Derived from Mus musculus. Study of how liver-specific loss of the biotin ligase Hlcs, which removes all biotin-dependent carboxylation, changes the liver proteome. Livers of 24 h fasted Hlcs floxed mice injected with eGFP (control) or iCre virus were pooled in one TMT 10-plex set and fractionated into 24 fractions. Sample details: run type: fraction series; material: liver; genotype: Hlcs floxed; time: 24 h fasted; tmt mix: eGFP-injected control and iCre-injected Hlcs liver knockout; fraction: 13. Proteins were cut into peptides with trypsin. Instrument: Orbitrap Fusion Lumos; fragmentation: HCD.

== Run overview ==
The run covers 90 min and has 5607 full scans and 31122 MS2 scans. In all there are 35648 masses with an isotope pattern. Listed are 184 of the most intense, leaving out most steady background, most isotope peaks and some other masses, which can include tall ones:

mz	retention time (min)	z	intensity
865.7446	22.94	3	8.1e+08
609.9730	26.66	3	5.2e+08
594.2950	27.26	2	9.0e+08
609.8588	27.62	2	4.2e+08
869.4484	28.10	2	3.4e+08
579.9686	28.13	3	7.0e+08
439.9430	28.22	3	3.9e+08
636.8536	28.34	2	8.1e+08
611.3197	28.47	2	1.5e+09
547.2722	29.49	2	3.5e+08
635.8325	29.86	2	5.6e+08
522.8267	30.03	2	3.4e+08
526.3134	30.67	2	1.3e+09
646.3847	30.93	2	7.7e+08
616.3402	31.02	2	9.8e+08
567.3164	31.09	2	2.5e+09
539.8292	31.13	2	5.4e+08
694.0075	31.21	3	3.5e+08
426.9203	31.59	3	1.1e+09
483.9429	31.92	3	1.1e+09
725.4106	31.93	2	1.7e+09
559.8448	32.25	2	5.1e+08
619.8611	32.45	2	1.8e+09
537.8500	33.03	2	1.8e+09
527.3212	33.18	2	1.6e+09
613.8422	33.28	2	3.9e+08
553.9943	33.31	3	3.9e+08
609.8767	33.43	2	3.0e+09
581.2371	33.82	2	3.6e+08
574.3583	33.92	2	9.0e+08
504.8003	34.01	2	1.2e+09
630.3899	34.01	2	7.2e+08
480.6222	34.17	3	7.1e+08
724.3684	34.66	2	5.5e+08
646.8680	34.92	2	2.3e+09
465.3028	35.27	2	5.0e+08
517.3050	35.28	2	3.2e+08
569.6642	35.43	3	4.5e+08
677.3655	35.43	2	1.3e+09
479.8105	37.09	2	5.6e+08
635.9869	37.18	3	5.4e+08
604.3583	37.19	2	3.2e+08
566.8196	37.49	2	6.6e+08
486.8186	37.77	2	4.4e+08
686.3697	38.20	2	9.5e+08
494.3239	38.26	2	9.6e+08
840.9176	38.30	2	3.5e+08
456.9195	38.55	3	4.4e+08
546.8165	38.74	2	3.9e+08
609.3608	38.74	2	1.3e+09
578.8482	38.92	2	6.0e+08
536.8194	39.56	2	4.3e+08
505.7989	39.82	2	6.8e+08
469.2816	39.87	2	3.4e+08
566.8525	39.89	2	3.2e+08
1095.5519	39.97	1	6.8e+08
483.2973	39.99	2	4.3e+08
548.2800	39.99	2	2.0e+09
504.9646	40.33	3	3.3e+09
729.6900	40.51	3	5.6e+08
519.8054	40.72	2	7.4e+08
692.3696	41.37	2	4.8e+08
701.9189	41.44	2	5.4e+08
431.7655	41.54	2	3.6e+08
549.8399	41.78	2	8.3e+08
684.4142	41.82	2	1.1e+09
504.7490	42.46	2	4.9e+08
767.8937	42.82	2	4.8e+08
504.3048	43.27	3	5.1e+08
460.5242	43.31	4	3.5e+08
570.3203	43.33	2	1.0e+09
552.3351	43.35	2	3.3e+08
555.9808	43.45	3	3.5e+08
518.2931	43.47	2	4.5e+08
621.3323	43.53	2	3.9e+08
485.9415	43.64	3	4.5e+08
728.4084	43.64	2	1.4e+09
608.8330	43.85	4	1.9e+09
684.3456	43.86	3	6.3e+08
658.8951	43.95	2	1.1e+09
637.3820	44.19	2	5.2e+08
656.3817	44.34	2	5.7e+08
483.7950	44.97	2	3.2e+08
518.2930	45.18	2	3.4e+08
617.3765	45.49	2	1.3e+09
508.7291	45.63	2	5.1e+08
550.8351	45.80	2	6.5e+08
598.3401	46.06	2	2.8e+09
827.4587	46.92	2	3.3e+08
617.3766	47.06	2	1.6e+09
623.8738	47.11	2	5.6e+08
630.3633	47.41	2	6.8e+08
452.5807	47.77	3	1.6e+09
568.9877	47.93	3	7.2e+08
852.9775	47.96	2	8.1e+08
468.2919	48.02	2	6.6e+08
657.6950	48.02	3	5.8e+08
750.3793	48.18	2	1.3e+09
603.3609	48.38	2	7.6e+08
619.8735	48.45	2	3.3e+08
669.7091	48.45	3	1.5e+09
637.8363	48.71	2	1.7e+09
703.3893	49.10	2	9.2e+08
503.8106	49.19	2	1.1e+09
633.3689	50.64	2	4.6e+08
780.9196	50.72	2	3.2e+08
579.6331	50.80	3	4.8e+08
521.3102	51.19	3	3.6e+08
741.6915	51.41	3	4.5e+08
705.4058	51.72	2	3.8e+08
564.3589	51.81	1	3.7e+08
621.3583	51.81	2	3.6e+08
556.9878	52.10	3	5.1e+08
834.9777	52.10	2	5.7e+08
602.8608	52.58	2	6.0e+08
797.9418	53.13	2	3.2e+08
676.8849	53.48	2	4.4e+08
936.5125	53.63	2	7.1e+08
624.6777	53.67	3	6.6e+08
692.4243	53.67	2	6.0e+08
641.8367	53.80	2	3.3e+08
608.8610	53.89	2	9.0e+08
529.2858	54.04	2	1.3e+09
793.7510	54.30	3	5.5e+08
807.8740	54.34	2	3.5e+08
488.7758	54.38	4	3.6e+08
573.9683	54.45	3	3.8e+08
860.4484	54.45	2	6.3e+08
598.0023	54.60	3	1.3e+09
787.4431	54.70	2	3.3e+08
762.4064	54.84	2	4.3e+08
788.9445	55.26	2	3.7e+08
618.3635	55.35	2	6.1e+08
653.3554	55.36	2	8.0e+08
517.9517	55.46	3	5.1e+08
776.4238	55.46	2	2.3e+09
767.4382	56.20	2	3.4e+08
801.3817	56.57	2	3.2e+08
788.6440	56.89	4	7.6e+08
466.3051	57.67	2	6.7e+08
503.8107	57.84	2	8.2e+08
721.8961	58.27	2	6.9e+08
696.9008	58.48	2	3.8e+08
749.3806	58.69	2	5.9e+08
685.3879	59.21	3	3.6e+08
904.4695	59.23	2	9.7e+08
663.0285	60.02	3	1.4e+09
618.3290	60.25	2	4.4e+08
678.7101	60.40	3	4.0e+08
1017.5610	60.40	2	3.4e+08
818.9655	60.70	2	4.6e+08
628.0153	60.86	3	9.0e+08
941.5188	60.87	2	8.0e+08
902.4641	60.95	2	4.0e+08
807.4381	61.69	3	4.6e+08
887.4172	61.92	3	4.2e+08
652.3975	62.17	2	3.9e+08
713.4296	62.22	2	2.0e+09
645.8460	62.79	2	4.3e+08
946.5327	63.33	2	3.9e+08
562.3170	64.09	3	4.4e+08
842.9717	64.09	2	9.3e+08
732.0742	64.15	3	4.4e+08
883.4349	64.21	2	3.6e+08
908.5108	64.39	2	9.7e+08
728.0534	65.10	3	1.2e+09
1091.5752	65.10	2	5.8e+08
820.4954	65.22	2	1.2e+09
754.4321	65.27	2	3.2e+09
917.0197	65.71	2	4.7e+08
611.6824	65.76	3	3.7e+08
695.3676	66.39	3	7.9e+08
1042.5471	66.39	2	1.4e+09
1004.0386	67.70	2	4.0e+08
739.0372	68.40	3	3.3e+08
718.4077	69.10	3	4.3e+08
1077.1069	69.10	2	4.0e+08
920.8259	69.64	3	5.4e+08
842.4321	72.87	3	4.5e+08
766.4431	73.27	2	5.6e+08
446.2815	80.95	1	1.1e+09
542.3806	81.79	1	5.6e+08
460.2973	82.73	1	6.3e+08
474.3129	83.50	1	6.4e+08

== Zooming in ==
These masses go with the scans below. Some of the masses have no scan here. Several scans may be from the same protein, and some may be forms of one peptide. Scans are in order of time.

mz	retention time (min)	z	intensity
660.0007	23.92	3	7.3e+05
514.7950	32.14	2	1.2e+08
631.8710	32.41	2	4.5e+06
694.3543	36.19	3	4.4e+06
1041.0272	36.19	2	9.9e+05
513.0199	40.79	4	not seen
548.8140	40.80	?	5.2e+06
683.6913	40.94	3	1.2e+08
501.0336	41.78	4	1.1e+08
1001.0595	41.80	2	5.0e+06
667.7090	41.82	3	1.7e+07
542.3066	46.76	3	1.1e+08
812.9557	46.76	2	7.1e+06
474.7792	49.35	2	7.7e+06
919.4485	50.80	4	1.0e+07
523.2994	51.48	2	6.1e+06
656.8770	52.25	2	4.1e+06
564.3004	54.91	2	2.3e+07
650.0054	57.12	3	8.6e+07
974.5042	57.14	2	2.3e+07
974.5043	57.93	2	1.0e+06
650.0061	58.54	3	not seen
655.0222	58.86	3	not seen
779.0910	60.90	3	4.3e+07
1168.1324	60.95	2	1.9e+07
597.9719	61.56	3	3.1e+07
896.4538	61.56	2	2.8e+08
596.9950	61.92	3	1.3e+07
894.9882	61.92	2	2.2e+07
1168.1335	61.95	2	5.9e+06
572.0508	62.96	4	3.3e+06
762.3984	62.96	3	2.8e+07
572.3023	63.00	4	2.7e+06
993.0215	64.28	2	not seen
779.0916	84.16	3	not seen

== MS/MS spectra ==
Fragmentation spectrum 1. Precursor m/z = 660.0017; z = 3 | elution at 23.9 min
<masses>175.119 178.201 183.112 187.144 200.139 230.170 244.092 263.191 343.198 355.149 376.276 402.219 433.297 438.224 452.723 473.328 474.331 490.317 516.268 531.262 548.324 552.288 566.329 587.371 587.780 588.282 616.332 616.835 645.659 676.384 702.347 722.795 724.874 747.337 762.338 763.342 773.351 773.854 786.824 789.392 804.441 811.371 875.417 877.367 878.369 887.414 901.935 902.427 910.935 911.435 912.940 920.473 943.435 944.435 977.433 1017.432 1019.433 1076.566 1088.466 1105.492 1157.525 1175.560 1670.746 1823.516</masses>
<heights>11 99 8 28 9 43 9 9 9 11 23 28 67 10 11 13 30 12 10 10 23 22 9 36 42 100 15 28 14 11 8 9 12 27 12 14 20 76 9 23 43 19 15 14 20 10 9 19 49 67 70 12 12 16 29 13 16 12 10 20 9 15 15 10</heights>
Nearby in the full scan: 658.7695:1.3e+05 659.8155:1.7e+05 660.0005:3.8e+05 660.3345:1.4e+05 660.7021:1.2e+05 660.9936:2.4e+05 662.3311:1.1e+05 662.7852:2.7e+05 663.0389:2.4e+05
What each peak is: 376.276 (y1), 433.297 (y2), 548.324 (y3), 676.384 (y4), 804.441 (y5), 616.332 (y9++), 402.219 (b2), 531.262 (b3), 747.337 (b5), 587.780 (b9++), 773.351 (b12++), 943.435 (b7-NH3), 1157.525 (b9-NH3), 230.170 (cleaved tag)
Peptide call: (tmt)-GDETDRGVDQQDGK(tmt)
Probability: 99%

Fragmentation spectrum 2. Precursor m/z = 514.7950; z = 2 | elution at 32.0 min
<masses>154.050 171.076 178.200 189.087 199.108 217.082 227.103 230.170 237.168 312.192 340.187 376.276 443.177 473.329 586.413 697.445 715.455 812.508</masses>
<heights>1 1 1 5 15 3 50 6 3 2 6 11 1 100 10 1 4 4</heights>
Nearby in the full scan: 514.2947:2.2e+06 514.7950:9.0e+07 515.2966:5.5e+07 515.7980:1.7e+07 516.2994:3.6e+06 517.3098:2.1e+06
What each peak is: 376.276 (y1), 473.329 (y2), 199.108 (internal EP-CO), 227.103 (internal EP), 340.187 (internal LEP), 230.170 (cleaved tag)
Peptide call: SLEPEPK(tmt)
Probability: 35%
Next best: anything else, probability 65%

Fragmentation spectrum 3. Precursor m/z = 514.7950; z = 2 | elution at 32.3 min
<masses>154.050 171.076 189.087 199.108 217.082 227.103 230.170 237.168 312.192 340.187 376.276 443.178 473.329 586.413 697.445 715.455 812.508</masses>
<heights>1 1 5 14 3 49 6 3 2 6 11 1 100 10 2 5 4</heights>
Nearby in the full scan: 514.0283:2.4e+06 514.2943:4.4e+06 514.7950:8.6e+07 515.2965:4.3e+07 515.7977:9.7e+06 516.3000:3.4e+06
What each peak is: 376.276 (y1), 473.329 (y2), 199.108 (internal EP-CO), 227.103 (internal EP), 340.187 (internal LEP), 230.170 (cleaved tag)
Peptide call: SLEPEPK(tmt)
Probability: 35%
Next best: anything else, probability 65%

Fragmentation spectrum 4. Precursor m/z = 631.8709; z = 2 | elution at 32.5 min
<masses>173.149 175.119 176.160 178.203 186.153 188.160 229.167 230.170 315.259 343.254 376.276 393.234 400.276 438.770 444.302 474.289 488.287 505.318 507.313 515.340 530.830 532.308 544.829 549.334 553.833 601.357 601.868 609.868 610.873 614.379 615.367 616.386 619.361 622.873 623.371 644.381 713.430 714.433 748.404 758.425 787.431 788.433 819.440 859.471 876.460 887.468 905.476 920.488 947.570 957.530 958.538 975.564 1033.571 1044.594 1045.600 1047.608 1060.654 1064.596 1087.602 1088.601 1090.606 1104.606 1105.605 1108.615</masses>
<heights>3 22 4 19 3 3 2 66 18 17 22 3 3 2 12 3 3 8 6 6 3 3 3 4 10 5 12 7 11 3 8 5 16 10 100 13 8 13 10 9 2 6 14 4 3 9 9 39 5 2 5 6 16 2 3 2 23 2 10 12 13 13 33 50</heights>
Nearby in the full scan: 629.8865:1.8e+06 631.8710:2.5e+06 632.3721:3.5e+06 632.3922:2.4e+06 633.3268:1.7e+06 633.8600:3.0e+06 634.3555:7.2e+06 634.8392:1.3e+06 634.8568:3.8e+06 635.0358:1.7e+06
What each peak is: 376.276 (y1), 505.318 (y2), 619.361 (y3), 748.404 (y4), 819.440 (y5), 920.488 (y6), 343.254 (b1), 444.302 (b2), 515.340 (b3), 644.381 (b4), 758.425 (b5), 887.468 (b6), 488.287 (y2-NH3), 315.259 (a1), 616.386 (a4), 859.471 (a6), 230.170 (cleaved tag)
Peptide call: (tmt)-LTAENEK(tmt)
Probability: 99%

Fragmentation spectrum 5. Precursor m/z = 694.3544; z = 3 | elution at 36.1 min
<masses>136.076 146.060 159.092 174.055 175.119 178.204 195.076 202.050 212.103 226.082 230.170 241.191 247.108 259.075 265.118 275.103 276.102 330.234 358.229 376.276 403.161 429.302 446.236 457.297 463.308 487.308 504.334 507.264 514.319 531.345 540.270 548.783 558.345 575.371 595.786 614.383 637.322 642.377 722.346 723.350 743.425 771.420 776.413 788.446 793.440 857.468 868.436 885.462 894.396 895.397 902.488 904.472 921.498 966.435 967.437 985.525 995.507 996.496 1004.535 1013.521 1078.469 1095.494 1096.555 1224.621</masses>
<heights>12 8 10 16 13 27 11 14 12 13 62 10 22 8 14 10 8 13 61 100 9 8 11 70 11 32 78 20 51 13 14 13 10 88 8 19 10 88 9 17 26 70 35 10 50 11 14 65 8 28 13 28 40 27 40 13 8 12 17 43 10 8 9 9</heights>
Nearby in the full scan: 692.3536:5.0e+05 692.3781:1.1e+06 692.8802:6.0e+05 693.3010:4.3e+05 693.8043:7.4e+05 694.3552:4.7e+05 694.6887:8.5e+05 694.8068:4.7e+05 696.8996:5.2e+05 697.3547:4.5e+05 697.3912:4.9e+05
What each peak is: 376.276 (y1), 504.334 (y2), 575.371 (y3), 793.440 (y4), 921.498 (y5), 358.229 (b1), 457.297 (b2), 514.319 (b3), 642.377 (b4), 771.420 (b5), 885.462 (b6), 1013.521 (b7), 487.308 (y2-NH3), 558.345 (y3-NH3), 776.413 (y4-NH3), 904.472 (y5-NH3), 1004.535 (y6-CH4SO), 868.436 (b6-NH3), 995.507 (b7-H2O), 996.496 (b7-NH3), 1096.555 (b8-CH4SO), 1224.621 (b9-CH4SO), 330.234 (a1), 429.302 (a2), 614.383 (a4), 743.425 (a5), 857.468 (a6), 985.525 (a7), 276.102 (internal QM(ox)), 159.092 (immonium W), 230.170 (cleaved tag)
Peptide call: (tmt)-QVGQENQM(ox)QW(diox)AQK(tmt)
Probability: 90%

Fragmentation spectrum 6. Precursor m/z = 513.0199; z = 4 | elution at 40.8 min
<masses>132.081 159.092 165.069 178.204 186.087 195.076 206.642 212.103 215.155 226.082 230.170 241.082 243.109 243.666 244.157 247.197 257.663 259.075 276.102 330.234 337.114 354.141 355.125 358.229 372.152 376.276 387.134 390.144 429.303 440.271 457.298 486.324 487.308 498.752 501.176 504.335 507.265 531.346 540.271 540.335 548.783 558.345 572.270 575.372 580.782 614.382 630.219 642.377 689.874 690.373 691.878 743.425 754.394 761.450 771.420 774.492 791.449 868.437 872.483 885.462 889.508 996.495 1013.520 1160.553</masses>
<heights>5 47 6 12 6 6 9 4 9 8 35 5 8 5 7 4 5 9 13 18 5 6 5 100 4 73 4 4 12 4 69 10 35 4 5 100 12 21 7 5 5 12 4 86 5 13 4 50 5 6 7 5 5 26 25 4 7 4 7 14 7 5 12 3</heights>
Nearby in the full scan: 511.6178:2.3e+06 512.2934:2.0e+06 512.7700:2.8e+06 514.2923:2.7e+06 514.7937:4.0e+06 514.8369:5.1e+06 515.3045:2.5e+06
Relative to scan 5, this peptide measures about 31.99 Da lighter. Recurring here: that scan's b2, b4, b5, b6, b7, y1, y2 and y3. Shifted by that mass: scan 5's y4 to 761.450, y5 to 889.508.
What each peak is: 376.276 (y1), 504.335 (y2), 575.372 (y3), 761.450 (y4), 889.508 (y5), 358.229 (b1), 457.298 (b2), 642.377 (b4), 771.420 (b5), 885.462 (b6), 1013.520 (b7), 1160.553 (b8), 487.308 (y2-NH3), 244.157 (y2-NH3++), 558.345 (y3-NH3), 872.483 (y5-NH3), 440.271 (b2-NH3), 754.394 (b5-NH3), 868.437 (b6-NH3), 996.495 (b7-NH3), 330.234 (a1), 429.303 (a2), 486.324 (a3), 614.382 (a4), 743.425 (a5), 186.087 (internal GQ), 243.109 (internal NQ), 276.102 (internal QM(ox)), 354.141 (internal QEN-H2O), 372.152 (internal QEN), 390.144 (internal NQM(ox)), 159.092 (immonium W), 230.170 (cleaved tag)
Peptide call: (tmt)-QVGQENQM(ox)QWAQK(tmt)
Probability: 99%

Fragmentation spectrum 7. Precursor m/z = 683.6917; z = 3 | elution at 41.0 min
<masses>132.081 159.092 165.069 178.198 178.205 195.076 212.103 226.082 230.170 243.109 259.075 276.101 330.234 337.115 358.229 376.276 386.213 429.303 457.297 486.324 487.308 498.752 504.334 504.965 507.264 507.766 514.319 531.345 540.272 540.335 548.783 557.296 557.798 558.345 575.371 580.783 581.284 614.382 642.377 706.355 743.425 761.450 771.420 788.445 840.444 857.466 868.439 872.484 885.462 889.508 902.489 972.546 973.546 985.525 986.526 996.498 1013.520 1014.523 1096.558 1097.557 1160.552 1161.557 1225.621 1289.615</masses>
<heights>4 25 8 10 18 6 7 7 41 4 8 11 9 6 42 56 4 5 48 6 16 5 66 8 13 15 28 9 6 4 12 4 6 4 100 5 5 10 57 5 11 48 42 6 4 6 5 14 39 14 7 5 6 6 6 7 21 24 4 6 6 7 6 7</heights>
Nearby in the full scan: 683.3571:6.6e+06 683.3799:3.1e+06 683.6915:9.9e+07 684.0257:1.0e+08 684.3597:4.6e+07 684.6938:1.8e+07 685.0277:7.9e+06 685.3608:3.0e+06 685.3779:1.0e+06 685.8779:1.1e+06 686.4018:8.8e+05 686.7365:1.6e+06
The same neutral mass as scan 6, in a different charge state and at about the same time. The peaks in common include scan 6's b6, b7, b8, y1, y2, y3, y4 and y5.
What each peak is: 376.276 (y1), 504.334 (y2), 575.371 (y3), 761.450 (y4), 889.508 (y5), 358.229 (b1), 457.297 (b2), 514.319 (b3), 642.377 (b4), 771.420 (b5), 885.462 (b6), 1013.520 (b7), 1160.552 (b8), 487.308 (y2-NH3), 558.345 (y3-NH3), 872.484 (y5-NH3), 972.546 (y6-CH4SO), 868.439 (b6-NH3), 996.498 (b7-NH3), 1096.558 (b8-CH4SO), 330.234 (a1), 429.303 (a2), 486.324 (a3), 614.382 (a4), 743.425 (a5), 857.466 (a6), 985.525 (a7), 243.109 (internal NQ), 276.101 (internal QM(ox)), 159.092 (immonium W), 230.170 (cleaved tag), 973.546 (y6-CH4SO isotope), 986.526 (a7 isotope), 1014.523 (b7 isotope), 1161.557 (b8 isotope)
Peptide call: (tmt)-QVGQENQM(ox)QWAQK(tmt)
Probability: 99%

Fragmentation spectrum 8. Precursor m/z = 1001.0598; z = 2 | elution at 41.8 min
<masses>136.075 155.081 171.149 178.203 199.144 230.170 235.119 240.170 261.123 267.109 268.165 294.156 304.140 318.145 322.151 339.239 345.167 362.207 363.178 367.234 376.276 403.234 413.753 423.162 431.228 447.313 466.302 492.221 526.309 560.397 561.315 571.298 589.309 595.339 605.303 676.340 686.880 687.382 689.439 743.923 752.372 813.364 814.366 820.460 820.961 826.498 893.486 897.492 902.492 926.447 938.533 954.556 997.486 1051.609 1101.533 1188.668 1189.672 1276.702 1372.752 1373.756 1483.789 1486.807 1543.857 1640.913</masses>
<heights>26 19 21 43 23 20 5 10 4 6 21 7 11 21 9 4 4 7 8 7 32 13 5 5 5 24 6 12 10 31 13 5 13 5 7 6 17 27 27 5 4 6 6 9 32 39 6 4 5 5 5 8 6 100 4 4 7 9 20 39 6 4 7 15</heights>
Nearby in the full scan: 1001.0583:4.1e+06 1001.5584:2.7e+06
What each peak is: 376.276 (y1), 447.313 (y2), 560.397 (y3), 689.439 (y4), 826.498 (y5), 954.556 (y6), 1051.609 (y7), 1188.668 (y8), 1372.752 (y10), 686.880 (y10++), 820.460 (y13++), 199.144 (b2), 362.207 (b3), 893.486 (y14-NH3++), 171.149 (a2), 155.081 (internal PG), 235.119 (internal HP), 261.123 (internal YP), 267.109 (internal HE), 268.165 (internal PGL), 304.140 (internal PSH-H2O), 318.145 (internal YPG), 322.151 (internal PSH), 363.178 (internal HPQ), 431.228 (internal YPGL), 492.221 (internal PQHE), 589.309 (internal PGLPSH), 605.303 (internal PQHEL), 676.340 (internal PQHELA), 136.075 (immonium Y), 230.170 (cleaved tag), 687.382 (y10++ isotope), 1189.672 (y8 isotope)
Peptide call: VVYPGLPSHPQHELAK(tmt)
Probability: 99%

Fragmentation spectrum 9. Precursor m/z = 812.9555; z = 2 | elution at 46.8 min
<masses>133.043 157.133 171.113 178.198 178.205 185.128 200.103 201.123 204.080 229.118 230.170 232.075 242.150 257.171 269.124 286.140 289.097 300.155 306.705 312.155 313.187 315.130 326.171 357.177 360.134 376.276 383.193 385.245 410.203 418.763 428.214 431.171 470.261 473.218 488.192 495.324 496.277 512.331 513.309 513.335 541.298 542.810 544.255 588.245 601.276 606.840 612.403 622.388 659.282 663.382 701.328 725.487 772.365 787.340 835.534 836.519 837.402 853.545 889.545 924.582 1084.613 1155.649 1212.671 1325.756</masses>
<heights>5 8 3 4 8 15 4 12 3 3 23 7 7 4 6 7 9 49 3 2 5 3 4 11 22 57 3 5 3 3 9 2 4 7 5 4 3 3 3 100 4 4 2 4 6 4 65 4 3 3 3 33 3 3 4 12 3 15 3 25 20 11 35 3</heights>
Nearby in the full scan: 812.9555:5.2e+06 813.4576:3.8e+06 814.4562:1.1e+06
What each peak is: 376.276 (y1), 513.335 (y2), 612.403 (y3), 725.487 (y4), 853.545 (y5), 924.582 (y6), 1084.613 (y7), 542.810 (y7++), 1155.649 (y8), 1212.671 (y9), 606.840 (y9++), 1325.756 (y10), 663.382 (y10++), 185.128 (b2), 300.155 (b3), 470.261 (b5), 541.298 (b6), 701.328 (b7), 772.365 (b8), 495.324 (y2-H2O), 836.519 (y5-NH3), 157.133 (a2), 171.113 (internal IG), 200.103 (internal AQ), 201.123 (internal DI-CO), 204.080 (internal AC(cam)-CO), 229.118 (internal DI), 232.075 (internal AC(cam)), 242.150 (internal QI), 286.140 (internal DIG), 289.097 (internal GAC(cam)), 313.187 (internal AQI), 357.177 (internal ADIG), 360.134 (internal C(cam)AQ), 431.171 (internal AC(cam)AQ), 473.218 (internal C(cam)AQI), 133.043 (immonium C(cam)), 230.170 (cleaved tag)
Peptide call: LADIGAC(cam)AQIVHK(tmt)
Probability: 99%

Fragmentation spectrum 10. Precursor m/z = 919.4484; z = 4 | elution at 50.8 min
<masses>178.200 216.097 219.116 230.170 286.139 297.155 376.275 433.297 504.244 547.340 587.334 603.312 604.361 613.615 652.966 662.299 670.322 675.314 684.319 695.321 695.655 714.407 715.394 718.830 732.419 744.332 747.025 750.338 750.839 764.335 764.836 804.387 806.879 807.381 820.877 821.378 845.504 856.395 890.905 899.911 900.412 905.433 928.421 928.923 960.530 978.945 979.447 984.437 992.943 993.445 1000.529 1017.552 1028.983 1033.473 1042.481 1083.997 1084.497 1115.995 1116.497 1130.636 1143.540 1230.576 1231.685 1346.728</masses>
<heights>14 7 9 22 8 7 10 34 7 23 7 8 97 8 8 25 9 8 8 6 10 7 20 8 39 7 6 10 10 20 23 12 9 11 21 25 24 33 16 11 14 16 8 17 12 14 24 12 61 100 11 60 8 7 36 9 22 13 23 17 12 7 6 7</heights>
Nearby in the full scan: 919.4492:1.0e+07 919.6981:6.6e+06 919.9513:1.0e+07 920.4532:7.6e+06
What each peak is: 376.275 (y1), 433.297 (y2), 547.340 (y3), 604.361 (y4), 732.419 (y5), 845.504 (y6), 960.530 (y7), 1017.552 (y8), 1130.636 (y9), 1231.685 (y10), 504.244 (b2), 603.312 (b3), 804.387 (b5), 905.433 (b6), 1143.540 (b8), 1230.576 (b9), 684.319 (b10++), 764.335 (b11++), 820.877 (b12++), 856.395 (b13++), 899.911 (b14++), 928.421 (b15++), 992.943 (b16++), 662.299 (b16+++), 695.321 (b17+++), 1115.995 (b18++), 744.332 (b18+++), 587.334 (y4-NH3), 715.394 (y5-NH3), 1000.529 (y8-NH3), 675.314 (b10-H2O++), 890.905 (b14-H2O++), 984.437 (b16-NH3++), 1033.473 (b17-H2O++), 216.097 (internal NT), 286.139 (internal GEV), 230.170 (cleaved tag), 695.655 (b17+++ isotope), 764.836 (b11++ isotope), 821.378 (b12++ isotope), 900.412 (b14++ isotope), 928.923 (b15++ isotope), 993.445 (b16++ isotope), 1116.497 (b18++ isotope)
Peptide call: (tmt)-C(cam)NVSNTHTSHC(cam)LASGEVM(ox)VNTLGDLQGNGK(tmt)
Probability: 99%

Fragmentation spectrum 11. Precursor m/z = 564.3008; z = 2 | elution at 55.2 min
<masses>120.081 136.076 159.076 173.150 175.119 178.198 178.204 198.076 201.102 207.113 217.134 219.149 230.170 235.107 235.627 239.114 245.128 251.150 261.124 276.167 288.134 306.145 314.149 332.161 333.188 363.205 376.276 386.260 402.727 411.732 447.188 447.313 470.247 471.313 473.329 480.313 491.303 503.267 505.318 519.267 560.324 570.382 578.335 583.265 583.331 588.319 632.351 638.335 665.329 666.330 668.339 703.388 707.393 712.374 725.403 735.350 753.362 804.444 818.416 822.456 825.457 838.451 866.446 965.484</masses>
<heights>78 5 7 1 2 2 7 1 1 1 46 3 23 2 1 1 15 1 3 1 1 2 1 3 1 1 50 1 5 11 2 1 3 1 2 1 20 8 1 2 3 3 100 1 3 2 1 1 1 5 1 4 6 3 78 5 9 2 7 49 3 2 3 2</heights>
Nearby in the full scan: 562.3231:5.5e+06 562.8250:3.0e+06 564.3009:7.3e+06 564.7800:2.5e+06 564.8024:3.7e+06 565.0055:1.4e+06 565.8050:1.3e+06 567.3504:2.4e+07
What each peak is: 376.276 (y1), 491.303 (y2), 578.335 (y3), 725.403 (y4), 363.205 (y4++), 822.456 (y5), 411.732 (y5++), 159.076 (b2), 306.145 (b3), 560.324 (y3-H2O), 707.393 (y4-H2O), 804.444 (y5-H2O), 402.727 (y5-H2O++), 288.134 (b3-H2O), 207.113 (internal FS-CO), 217.134 (internal FP-CO), 235.107 (internal FS), 245.128 (internal FP), 314.149 (internal PFS-H2O), 332.161 (internal PFS), 447.188 (internal PFSD), 120.081 (immonium F), 230.170 (cleaved tag)
Peptide call: SAFPFSDK(tmt)
Probability: 99%

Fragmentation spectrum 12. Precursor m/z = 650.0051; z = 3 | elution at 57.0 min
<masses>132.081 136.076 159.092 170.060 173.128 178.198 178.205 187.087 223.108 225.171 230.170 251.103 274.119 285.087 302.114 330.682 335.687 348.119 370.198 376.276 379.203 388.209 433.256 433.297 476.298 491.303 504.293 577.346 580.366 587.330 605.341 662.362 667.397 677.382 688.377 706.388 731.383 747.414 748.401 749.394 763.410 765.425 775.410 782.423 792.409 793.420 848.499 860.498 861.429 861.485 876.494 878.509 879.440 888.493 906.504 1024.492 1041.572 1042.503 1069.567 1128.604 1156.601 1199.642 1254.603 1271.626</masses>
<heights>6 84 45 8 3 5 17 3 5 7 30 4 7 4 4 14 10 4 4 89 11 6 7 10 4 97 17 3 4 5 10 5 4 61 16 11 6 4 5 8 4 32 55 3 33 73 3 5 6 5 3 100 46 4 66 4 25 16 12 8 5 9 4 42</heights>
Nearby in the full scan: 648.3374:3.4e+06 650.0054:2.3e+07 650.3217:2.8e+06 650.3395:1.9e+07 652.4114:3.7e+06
What each peak is: 376.276 (y1), 491.303 (y2), 677.382 (y3), 792.409 (y4), 879.440 (y5), 1042.503 (y6), 433.256 (b3), 504.293 (b4), 605.341 (b5), 706.388 (b6), 793.420 (b7), 906.504 (b8), 1069.567 (b9), 1156.601 (b10), 1271.626 (b11), 330.682 (y3-NH3++), 861.429 (y5-H2O), 1024.492 (y6-H2O), 587.330 (b5-H2O), 688.377 (b6-H2O), 775.410 (b7-H2O), 388.209 (b7-H2O++), 888.493 (b8-H2O), 1254.603 (b11-NH3), 476.298 (a4), 577.346 (a5), 765.425 (a7), 878.509 (a8), 1041.572 (a9), 1128.604 (a10), 223.108 (internal YS-CO), 251.103 (internal YS), 274.119 (internal DW-CO), 302.114 (internal DW), 136.076 (immonium Y), 159.092 (immonium W), 230.170 (cleaved tag)
Peptide call: RLYATTSLYSDWDK(tmt)
Probability: 99%

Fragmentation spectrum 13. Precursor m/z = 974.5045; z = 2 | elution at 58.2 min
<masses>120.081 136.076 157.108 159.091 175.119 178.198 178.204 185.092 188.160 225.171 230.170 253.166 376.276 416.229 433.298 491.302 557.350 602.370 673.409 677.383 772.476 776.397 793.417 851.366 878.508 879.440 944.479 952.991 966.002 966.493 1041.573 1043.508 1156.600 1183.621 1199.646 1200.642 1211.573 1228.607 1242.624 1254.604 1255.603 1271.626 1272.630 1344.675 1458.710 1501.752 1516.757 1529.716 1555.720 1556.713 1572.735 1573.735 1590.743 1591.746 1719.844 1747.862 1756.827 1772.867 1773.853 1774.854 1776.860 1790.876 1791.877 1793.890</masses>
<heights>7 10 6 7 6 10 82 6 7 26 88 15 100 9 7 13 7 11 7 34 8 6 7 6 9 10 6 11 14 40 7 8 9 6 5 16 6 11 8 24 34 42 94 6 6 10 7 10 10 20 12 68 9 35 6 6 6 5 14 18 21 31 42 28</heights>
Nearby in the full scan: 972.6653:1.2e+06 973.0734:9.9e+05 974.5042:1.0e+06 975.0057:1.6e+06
Same neutral mass as scan 12, in a different charge state. Recurring here: scan 12's b7, b10, b11, y1, y2, y3 and y5.
What each peak is: 376.276 (y1), 491.302 (y2), 677.383 (y3), 879.440 (y5), 1242.624 (y8), 793.417 (b7), 1156.600 (b10), 1271.626 (b11), 1572.735 (b13), 253.166 (b2-NH3), 416.229 (b3-NH3), 776.397 (b7-NH3), 1254.604 (b11-NH3), 1555.720 (b13-NH3), 136.076 (immonium Y), 159.091 (immonium W), 230.170 (cleaved tag), 1255.603 (b11-NH3 isotope)
Peptide call: RLYATTSLYSDWDK(tmt)
Probability: 99%

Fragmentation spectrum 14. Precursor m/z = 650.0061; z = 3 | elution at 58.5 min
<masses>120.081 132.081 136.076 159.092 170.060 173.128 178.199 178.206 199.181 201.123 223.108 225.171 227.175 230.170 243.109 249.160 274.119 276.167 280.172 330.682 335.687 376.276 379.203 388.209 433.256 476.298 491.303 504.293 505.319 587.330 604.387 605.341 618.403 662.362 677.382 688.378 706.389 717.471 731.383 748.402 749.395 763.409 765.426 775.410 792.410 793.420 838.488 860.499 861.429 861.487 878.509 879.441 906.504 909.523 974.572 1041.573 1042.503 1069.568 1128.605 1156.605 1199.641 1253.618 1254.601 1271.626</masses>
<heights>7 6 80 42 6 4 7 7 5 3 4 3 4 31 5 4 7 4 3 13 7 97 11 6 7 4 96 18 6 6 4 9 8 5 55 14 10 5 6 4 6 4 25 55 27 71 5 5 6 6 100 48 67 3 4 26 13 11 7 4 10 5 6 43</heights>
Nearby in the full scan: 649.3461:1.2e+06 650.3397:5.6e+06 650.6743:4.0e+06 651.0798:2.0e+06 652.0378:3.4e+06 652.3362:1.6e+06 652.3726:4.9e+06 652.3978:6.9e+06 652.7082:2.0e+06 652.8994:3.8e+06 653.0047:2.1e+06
Same neutral mass as scan 13, at another charge and at about the same time. Recurring here: that scan's b7, b10, b11, y1, y2, y3 and y5.
What each peak is: 376.276 (y1), 491.303 (y2), 677.382 (y3), 792.410 (y4), 879.441 (y5), 1042.503 (y6), 433.256 (b3), 504.293 (b4), 605.341 (b5), 706.389 (b6), 793.420 (b7), 906.504 (b8), 1069.568 (b9), 1156.605 (b10), 1271.626 (b11), 330.682 (y3-NH3++), 861.429 (y5-H2O), 587.330 (b5-H2O), 688.378 (b6-H2O), 775.410 (b7-H2O), 388.209 (b7-H2O++), 1253.618 (b11-H2O), 1254.601 (b11-NH3), 476.298 (a4), 765.426 (a7), 878.509 (a8), 1041.573 (a9), 1128.605 (a10), 173.128 (internal SL-CO), 201.123 (internal SL), 136.076 (immonium Y), 159.092 (immonium W), 230.170 (cleaved tag)
Peptide call: RLYATTSLYSDWDK(tmt)
Probability: 99%

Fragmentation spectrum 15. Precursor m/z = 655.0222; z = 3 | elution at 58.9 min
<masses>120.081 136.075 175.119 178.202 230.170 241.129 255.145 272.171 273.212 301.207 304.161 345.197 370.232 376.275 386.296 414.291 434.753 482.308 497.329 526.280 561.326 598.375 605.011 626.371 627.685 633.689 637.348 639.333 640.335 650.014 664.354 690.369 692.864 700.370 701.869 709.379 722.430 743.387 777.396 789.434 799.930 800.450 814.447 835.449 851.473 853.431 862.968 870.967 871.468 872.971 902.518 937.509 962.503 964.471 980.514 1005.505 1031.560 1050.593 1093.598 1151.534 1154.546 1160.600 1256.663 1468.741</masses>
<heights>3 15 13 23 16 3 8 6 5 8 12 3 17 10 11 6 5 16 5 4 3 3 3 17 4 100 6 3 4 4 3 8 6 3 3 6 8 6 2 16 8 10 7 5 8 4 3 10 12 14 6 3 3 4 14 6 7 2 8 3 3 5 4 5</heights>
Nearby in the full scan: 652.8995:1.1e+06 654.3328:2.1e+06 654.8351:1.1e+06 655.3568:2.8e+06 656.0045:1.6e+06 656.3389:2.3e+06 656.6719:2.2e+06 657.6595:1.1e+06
What each peak is: 175.119 (y1), 272.171 (y2), 482.308 (y4), 370.232 (y6++), 434.753 (y7++), 637.348 (y10++), 701.869 (y11++), 301.207 (b1), 414.291 (b2), 561.326 (b3), 690.369 (b4), 853.431 (b5), 255.145 (y2-NH3), 722.430 (y6-NH3), 851.473 (y7-NH3), 980.514 (y8-NH3), 1093.598 (y9-NH3), 1256.663 (y10-NH3), 692.864 (y11-H2O++), 497.329 (b3-CH4SO), 626.371 (b4-CH4SO), 789.434 (b5-CH4SO), 902.518 (b6-CH4SO), 1031.560 (b7-CH4SO), 1160.600 (b8-CH4SO), 273.212 (a1), 386.296 (a2), 633.689 (precursor-CH4SO+++), 136.075 (immonium Y), 230.170 (cleaved tag)
Peptide call: (tmt)-AIM(ox)EYLEETRPIPR
Probability: 99%

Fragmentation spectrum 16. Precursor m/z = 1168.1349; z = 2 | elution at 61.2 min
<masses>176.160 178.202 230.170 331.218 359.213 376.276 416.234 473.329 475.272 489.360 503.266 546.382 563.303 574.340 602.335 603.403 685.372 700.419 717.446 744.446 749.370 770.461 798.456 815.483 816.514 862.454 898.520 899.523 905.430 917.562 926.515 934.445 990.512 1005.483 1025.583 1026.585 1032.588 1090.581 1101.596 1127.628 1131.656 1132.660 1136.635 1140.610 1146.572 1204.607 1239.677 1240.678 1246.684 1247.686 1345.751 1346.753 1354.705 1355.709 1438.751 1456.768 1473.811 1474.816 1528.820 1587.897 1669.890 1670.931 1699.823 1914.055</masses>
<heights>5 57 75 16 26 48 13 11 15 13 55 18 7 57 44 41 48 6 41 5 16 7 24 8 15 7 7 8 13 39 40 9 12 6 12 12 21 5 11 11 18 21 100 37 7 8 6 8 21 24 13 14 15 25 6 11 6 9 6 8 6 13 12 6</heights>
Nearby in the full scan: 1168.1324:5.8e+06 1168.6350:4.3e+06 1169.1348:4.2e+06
What each peak is: 376.276 (y1), 489.360 (y2), 546.382 (y3), 603.403 (y4), 717.446 (y5), 816.514 (y6), 917.562 (y7), 1032.588 (y8), 1131.656 (y9), 1246.684 (y10), 1345.751 (y11), 1473.811 (y12), 359.213 (b1), 416.234 (b2), 503.266 (b3), 602.335 (b4), 749.370 (b5), 862.454 (b6), 990.512 (b7), 1204.607 (b9), 700.419 (y5-NH3), 685.372 (b5-CH4SO), 798.456 (b6-CH4SO), 926.515 (b7-CH4SO), 1025.583 (b8-CH4SO), 1140.610 (b9-CH4SO), 1239.677 (b10-CH4SO), 1354.705 (b11-CH4SO), 331.218 (a1), 475.272 (a3), 574.340 (a4), 230.170 (cleaved tag), 1026.585 (b8-CH4SO isotope), 1132.660 (y9 isotope), 1240.678 (b10-CH4SO isotope), 1247.686 (y10 isotope), 1346.753 (y11 isotope), 1355.709 (b11-CH4SO isotope), 1474.816 (y12 isotope)
Peptide call: (tmt)-EGSVM(ox)LQVDVDTVNGGLK(tmt)
Probability: 99%

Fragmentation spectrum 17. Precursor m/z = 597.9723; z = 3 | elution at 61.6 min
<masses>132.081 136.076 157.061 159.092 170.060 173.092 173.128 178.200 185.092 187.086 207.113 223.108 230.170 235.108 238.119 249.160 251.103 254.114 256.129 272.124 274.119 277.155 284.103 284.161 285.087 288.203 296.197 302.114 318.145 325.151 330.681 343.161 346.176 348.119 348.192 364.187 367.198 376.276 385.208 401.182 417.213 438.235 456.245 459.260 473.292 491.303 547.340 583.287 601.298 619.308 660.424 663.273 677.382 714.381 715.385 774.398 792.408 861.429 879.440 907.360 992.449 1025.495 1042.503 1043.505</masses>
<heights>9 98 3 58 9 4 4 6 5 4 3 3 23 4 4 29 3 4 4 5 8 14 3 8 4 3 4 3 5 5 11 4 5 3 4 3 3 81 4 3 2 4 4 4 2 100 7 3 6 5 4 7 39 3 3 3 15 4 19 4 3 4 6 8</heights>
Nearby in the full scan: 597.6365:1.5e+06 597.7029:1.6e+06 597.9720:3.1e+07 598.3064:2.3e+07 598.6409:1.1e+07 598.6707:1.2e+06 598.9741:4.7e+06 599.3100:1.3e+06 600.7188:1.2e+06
Against scan 12, this peptide measures about 156.10 Da lighter. Shared peaks include scan 12's y1, y2, y3, y4, y5 and y6. Moved by the same mass: that scan's b3 to 277.155 (b2 here), b4 to 348.192 (b3 here).
What each peak is: 376.276 (y1), 491.303 (y2), 677.382 (y3), 792.408 (y4), 879.440 (y5), 1042.503 (y6), 277.155 (b2), 348.192 (b3), 473.292 (y2-H2O), 330.681 (y3-NH3++), 774.398 (y4-H2O), 861.429 (y5-H2O), 619.308 (b6-H2O), 249.160 (a2), 173.092 (internal AT), 207.113 (internal YA-CO), 223.108 (internal YS-CO), 235.108 (internal YA), 251.103 (internal YS), 274.119 (internal DW-CO), 302.114 (internal DW), 346.176 (internal SLY-H2O), 364.187 (internal SLY), 136.076 (immonium Y), 159.092 (immonium W), 230.170 (cleaved tag), 1043.505 (y6 isotope)
Peptide call: LYATTSLYSDWDK(tmt)
Probability: 99%

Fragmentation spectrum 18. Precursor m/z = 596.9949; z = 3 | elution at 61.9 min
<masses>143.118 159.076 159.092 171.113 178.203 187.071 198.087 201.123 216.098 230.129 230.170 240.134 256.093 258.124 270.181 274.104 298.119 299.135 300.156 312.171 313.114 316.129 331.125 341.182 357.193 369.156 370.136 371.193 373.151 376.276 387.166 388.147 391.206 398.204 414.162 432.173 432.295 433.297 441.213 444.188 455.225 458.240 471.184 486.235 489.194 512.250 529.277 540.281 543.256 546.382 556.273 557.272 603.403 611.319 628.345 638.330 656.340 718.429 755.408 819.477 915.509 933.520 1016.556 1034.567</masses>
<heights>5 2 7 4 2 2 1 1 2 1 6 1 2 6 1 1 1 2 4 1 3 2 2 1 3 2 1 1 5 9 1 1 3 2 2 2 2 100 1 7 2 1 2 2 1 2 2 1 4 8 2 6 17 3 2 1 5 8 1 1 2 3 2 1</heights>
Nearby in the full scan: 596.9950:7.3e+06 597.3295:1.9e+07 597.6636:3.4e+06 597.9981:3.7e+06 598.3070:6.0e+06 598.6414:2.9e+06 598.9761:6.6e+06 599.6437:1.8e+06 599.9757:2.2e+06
What each peak is: 376.276 (y1), 433.297 (y2), 546.382 (y3), 603.403 (y4), 718.429 (y5), 819.477 (y6), 933.520 (y8), 1034.567 (y9), 171.113 (b2), 300.156 (b3), 486.235 (b4), 557.272 (b5), 656.340 (b6), 755.408 (b7), 915.509 (y8-H2O), 1016.556 (y9-H2O), 638.330 (b6-H2O), 143.118 (a2), 458.240 (a4), 529.277 (a5), 628.345 (a6), 159.076 (internal TG), 187.071 (internal GE), 198.087 (internal TGG-H2O), 201.123 (internal VT), 216.098 (internal TGG), 230.129 (internal WA-CO), 256.093 (internal GTD-H2O), 258.124 (internal WA), 270.181 (internal AVV), 274.104 (internal GTD), 298.119 (internal EW-H2O), 316.129 (internal EW), 331.125 (internal GGTD), 357.193 (internal WAV), 369.156 (internal EWA-H2O), 373.151 (internal GEW), 387.166 (internal EWA), 444.188 (internal GEWA), 159.092 (immonium W), 230.170 (cleaved tag)
Peptide call: LGEWAVVTGGTDGIGK(tmt)
Probability: 99%

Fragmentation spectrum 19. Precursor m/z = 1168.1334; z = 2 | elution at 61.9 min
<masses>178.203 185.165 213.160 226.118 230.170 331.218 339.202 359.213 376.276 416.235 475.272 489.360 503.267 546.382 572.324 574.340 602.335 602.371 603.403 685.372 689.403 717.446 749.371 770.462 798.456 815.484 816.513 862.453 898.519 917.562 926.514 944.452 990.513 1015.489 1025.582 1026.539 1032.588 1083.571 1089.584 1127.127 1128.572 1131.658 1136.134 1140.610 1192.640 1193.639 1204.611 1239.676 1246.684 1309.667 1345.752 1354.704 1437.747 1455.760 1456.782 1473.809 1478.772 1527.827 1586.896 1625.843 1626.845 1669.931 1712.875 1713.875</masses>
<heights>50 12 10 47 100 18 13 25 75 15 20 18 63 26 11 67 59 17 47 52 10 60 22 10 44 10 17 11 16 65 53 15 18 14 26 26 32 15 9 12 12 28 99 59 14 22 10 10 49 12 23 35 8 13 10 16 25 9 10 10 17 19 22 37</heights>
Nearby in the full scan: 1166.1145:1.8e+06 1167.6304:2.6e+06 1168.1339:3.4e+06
Same precursor as scan 16. Recurring here: that scan's y5, y6, y7, y8, y9, y10, y11 and y12.
What each peak is: 376.276 (y1), 489.360 (y2), 546.382 (y3), 603.403 (y4), 717.446 (y5), 816.513 (y6), 917.562 (y7), 1032.588 (y8), 1131.658 (y9), 1246.684 (y10), 1345.752 (y11), 1473.809 (y12), 1586.896 (y13), 359.213 (b1), 416.235 (b2), 503.267 (b3), 602.335 (b4), 749.371 (b5), 862.453 (b6), 990.513 (b7), 1089.584 (b8), 1204.611 (b9), 1456.782 (y12-NH3), 1669.931 (y14-CH4SO), 685.372 (b5-CH4SO), 798.456 (b6-CH4SO), 926.514 (b7-CH4SO), 1025.582 (b8-CH4SO), 1140.610 (b9-CH4SO), 1239.676 (b10-CH4SO), 1354.704 (b11-CH4SO), 1455.760 (b12-CH4SO), 331.218 (a1), 475.272 (a3), 574.340 (a4), 1136.134 (precursor-CH4SO++), 230.170 (cleaved tag)
Peptide call: (tmt)-EGSVM(ox)LQVDVDTVNGGLK(tmt)
Probability: 99%

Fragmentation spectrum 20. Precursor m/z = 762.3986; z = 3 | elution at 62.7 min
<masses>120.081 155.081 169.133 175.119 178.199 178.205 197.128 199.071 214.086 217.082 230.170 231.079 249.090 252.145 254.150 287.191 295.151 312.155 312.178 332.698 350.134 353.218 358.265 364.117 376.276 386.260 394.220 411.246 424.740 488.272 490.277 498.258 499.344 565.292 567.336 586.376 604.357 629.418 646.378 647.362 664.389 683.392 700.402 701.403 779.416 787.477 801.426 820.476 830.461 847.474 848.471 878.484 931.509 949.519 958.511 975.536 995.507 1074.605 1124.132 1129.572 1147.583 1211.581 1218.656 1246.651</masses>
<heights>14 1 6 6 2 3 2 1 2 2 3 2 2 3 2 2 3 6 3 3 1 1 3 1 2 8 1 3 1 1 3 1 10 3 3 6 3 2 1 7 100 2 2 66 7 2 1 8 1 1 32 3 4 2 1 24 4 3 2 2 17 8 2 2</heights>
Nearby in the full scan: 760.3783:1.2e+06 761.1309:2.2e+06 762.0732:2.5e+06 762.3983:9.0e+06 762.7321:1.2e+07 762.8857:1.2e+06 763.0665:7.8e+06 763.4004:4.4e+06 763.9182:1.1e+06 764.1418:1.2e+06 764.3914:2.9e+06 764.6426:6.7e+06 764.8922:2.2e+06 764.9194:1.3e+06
What each peak is: 175.119 (y1), 312.178 (y2), 411.246 (y3), 567.336 (y5), 664.389 (y6), 332.698 (y6++), 779.416 (y7), 878.484 (y8), 975.536 (y9), 488.272 (y9++), 1074.605 (y10), 287.191 (b1), 386.260 (b2), 499.344 (b3), 586.376 (b4), 701.403 (b5), 848.471 (b6), 995.507 (b7), 1211.581 (b9), 295.151 (y2-NH3), 394.220 (y3-NH3), 647.362 (y6-NH3), 958.511 (y9-NH3), 683.392 (b5-H2O), 830.461 (b6-H2O), 931.509 (b7-CH4SO), 1147.583 (b9-CH4SO), 1246.651 (b10-CH4SO), 358.265 (a2), 820.476 (a6), 155.081 (internal PG), 169.133 (internal VP-CO), 197.128 (internal VP), 199.071 (internal TD-H2O), 217.082 (internal TD), 231.079 (internal M(ox)T-H2O), 249.090 (internal M(ox)T), 254.150 (internal PGV), 312.155 (internal DVP), 350.134 (internal SDF), 353.218 (internal PGVV), 364.117 (internal M(ox)TD), 490.277 (internal PGVVH), 120.081 (immonium F), 230.170 (cleaved tag)
Peptide call: (tmt)-GVLSDFM(ox)TDVPVDPGVVHR
Probability: 99%

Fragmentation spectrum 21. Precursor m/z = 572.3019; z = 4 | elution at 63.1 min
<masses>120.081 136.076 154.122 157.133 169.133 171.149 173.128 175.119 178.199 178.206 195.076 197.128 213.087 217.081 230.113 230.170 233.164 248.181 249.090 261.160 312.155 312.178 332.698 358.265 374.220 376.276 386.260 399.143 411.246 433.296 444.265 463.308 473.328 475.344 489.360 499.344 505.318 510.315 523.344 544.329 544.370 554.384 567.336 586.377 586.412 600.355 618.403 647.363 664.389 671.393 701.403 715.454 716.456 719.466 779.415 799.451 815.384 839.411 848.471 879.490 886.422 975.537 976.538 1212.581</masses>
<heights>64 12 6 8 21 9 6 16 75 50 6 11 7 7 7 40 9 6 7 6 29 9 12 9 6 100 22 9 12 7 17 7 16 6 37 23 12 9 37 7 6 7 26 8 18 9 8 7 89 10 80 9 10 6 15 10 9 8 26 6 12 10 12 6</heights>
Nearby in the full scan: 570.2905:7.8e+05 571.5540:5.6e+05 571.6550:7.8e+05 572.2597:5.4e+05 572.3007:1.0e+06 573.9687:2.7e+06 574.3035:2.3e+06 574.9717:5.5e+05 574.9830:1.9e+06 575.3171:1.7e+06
What each peak is: 175.119 (y1), 312.178 (y2), 411.246 (y3), 510.315 (y4), 567.336 (y5), 664.389 (y6), 332.698 (y6++), 779.415 (y7), 975.537 (y9), 386.260 (b2), 499.344 (b3), 586.377 (b4), 701.403 (b5), 848.471 (b6), 647.363 (y6-NH3), 358.265 (a2), 312.155 (internal DVP), 120.081 (immonium F), 230.170 (cleaved tag), 976.538 (y9 isotope)
Peptide call: (tmt)-GVLSDFM(ox)TDVPVDPGVVHR picked at isotope +1
Probability: 99%

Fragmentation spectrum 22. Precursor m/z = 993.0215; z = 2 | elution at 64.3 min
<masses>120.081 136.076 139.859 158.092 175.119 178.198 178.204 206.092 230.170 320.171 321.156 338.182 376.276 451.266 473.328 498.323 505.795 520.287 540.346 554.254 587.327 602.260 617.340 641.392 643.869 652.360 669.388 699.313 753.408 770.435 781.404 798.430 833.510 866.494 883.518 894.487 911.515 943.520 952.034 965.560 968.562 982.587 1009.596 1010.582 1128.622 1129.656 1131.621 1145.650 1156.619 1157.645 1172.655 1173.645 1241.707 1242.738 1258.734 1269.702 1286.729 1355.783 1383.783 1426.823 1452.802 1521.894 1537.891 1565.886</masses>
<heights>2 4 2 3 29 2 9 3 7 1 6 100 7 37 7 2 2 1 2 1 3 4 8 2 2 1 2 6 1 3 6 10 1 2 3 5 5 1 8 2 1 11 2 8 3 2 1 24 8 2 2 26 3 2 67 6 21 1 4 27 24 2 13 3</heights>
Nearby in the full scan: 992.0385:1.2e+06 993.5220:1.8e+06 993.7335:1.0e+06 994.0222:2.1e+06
What each peak is: 175.119 (y1), 338.182 (y2), 451.266 (y3), 602.260 (y4), 699.313 (y5), 540.346 (b3), 669.388 (b4), 798.430 (b5), 911.515 (b6), 1010.582 (b7), 505.795 (b7++), 1173.645 (b8), 587.327 (b8++), 1286.729 (b9), 643.869 (b9++), 1383.783 (b10), 158.092 (y1-NH3), 320.171 (y2-H2O), 321.156 (y2-NH3), 652.360 (b4-NH3), 781.404 (b5-NH3), 894.487 (b6-NH3), 1156.619 (b8-NH3), 1269.702 (b9-NH3), 641.392 (a4), 770.435 (a5), 883.518 (a6), 982.587 (a7), 1145.650 (a8), 1258.734 (a9), 1355.783 (a10), 136.076 (immonium Y), 230.170 (cleaved tag)
Peptide call: (tmt)-GPREEIVYLPC(triox)IYR
Probability: 90%

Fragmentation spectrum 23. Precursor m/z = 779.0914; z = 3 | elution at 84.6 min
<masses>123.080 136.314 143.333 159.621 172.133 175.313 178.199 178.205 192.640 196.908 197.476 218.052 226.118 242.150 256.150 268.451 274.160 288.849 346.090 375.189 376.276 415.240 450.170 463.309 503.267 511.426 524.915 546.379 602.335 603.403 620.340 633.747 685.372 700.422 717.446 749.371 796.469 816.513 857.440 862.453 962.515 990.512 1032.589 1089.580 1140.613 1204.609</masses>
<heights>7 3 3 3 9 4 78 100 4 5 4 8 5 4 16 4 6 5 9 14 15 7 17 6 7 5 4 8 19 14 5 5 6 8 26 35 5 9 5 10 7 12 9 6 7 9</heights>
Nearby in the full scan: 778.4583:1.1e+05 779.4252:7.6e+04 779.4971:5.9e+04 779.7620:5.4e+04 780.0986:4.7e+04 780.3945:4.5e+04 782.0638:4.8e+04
The same neutral mass as scan 19, in a different charge state, but 23 min later. Shared peaks include that scan's b8, b9, y1, y3, y4, y5, y6 and y8.
What each peak is: 376.276 (y1), 546.379 (y3), 603.403 (y4), 717.446 (y5), 816.513 (y6), 1032.589 (y8), 503.267 (b3), 602.335 (b4), 749.371 (b5), 862.453 (b6), 990.512 (b7), 1089.580 (b8), 1204.609 (b9), 700.422 (y5-NH3), 685.372 (b5-CH4SO), 1140.613 (b9-CH4SO), 962.515 (a7)
Peptide call: (tmt)-EGSVM(ox)LQVDVDTVNGGLK(tmt)
Probability: 99%

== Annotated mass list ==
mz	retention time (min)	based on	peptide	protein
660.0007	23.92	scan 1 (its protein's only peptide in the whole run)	(tmt)-GDETDRGVDQQDGK(tmt)	Casp2 (rests on one peptide)
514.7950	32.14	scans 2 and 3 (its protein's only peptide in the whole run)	SLEPEPK(tmt) (only a guess)	Fhod1, if the peptide is right (rests on one peptide)
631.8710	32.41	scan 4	(tmt)-LTAENEK(tmt)	Cdc42bpb (or a close relative)
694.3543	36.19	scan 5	(tmt)-QVGQENQM(ox)QW(diox)AQK(tmt)	Gstz1
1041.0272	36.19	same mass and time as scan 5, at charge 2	(tmt)-QVGQENQM(ox)QW(diox)AQK(tmt)	Gstz1
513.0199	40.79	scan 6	(tmt)-QVGQENQM(ox)QWAQK(tmt)	Gstz1
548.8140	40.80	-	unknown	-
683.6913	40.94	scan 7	(tmt)-QVGQENQM(ox)QWAQK(tmt)	Gstz1
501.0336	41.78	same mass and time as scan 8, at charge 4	VVYPGLPSHPQHELAK(tmt)	Cth
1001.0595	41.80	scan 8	VVYPGLPSHPQHELAK(tmt)	Cth
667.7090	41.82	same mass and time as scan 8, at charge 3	VVYPGLPSHPQHELAK(tmt)	Cth
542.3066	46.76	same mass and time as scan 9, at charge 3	LADIGAC(cam)AQIVHK(tmt)	Cth
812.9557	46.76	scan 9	LADIGAC(cam)AQIVHK(tmt)	Cth
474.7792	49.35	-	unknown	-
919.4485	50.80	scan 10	(tmt)-C(cam)NVSNTHTSHC(cam)LASGEVM(ox)VNTLGDLQGNGK(tmt)	Selenbp2
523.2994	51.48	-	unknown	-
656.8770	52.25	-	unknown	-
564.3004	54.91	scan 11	SAFPFSDK(tmt)	Clint1
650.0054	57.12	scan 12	RLYATTSLYSDWDK(tmt)	Selenbp2
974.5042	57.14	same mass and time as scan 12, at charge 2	RLYATTSLYSDWDK(tmt)	Selenbp2
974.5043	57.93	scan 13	RLYATTSLYSDWDK(tmt)	Selenbp2
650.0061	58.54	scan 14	RLYATTSLYSDWDK(tmt)	Selenbp2
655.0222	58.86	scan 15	(tmt)-AIM(ox)EYLEETRPIPR	Gstz1
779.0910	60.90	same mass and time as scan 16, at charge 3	(tmt)-EGSVM(ox)LQVDVDTVNGGLK(tmt)	Selenbp2
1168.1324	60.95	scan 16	(tmt)-EGSVM(ox)LQVDVDTVNGGLK(tmt)	Selenbp2
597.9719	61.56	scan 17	LYATTSLYSDWDK(tmt)	Selenbp2
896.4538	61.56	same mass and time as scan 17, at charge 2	LYATTSLYSDWDK(tmt)	Selenbp2
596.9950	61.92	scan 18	LGEWAVVTGGTDGIGK(tmt)	Hsd17b12
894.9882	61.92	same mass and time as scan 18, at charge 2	LGEWAVVTGGTDGIGK(tmt)	Hsd17b12
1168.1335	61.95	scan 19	(tmt)-EGSVM(ox)LQVDVDTVNGGLK(tmt)	Selenbp2
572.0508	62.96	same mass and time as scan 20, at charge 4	(tmt)-GVLSDFM(ox)TDVPVDPGVVHR	Tpd52l2
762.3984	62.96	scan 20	(tmt)-GVLSDFM(ox)TDVPVDPGVVHR	Tpd52l2
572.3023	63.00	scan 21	(tmt)-GVLSDFM(ox)TDVPVDPGVVHR picked at isotope +1	Tpd52l2
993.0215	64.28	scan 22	(tmt)-GPREEIVYLPC(triox)IYR	Selenbp2 (or a close relative)
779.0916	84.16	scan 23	(tmt)-EGSVM(ox)LQVDVDTVNGGLK(tmt)	Selenbp2

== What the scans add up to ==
- Scans 5, 6, 7 and 15: 2 peptides of Maleylacetoacetate isomerase (Gstz1, Q9WVL0). These scans cover residues 74-87 and 121-133 of its 216 residues.
- Scans 8 and 9: 2 peptides of Cystathionine gamma-lyase (Cth, Q8VCN5). These scans cover residues 165-177 and 288-303 of its 398 residues.
- Scans 10, 12, 13, 14, 16, 17, 19, 22 and 23: 5 peptides of Selenium-binding protein 2 (Selenbp2, Q63836). These scans cover residues 21-34, 131-160, 398-411 and 420-437 of its 472 residues. 1 of the peptides could also come from a close relative.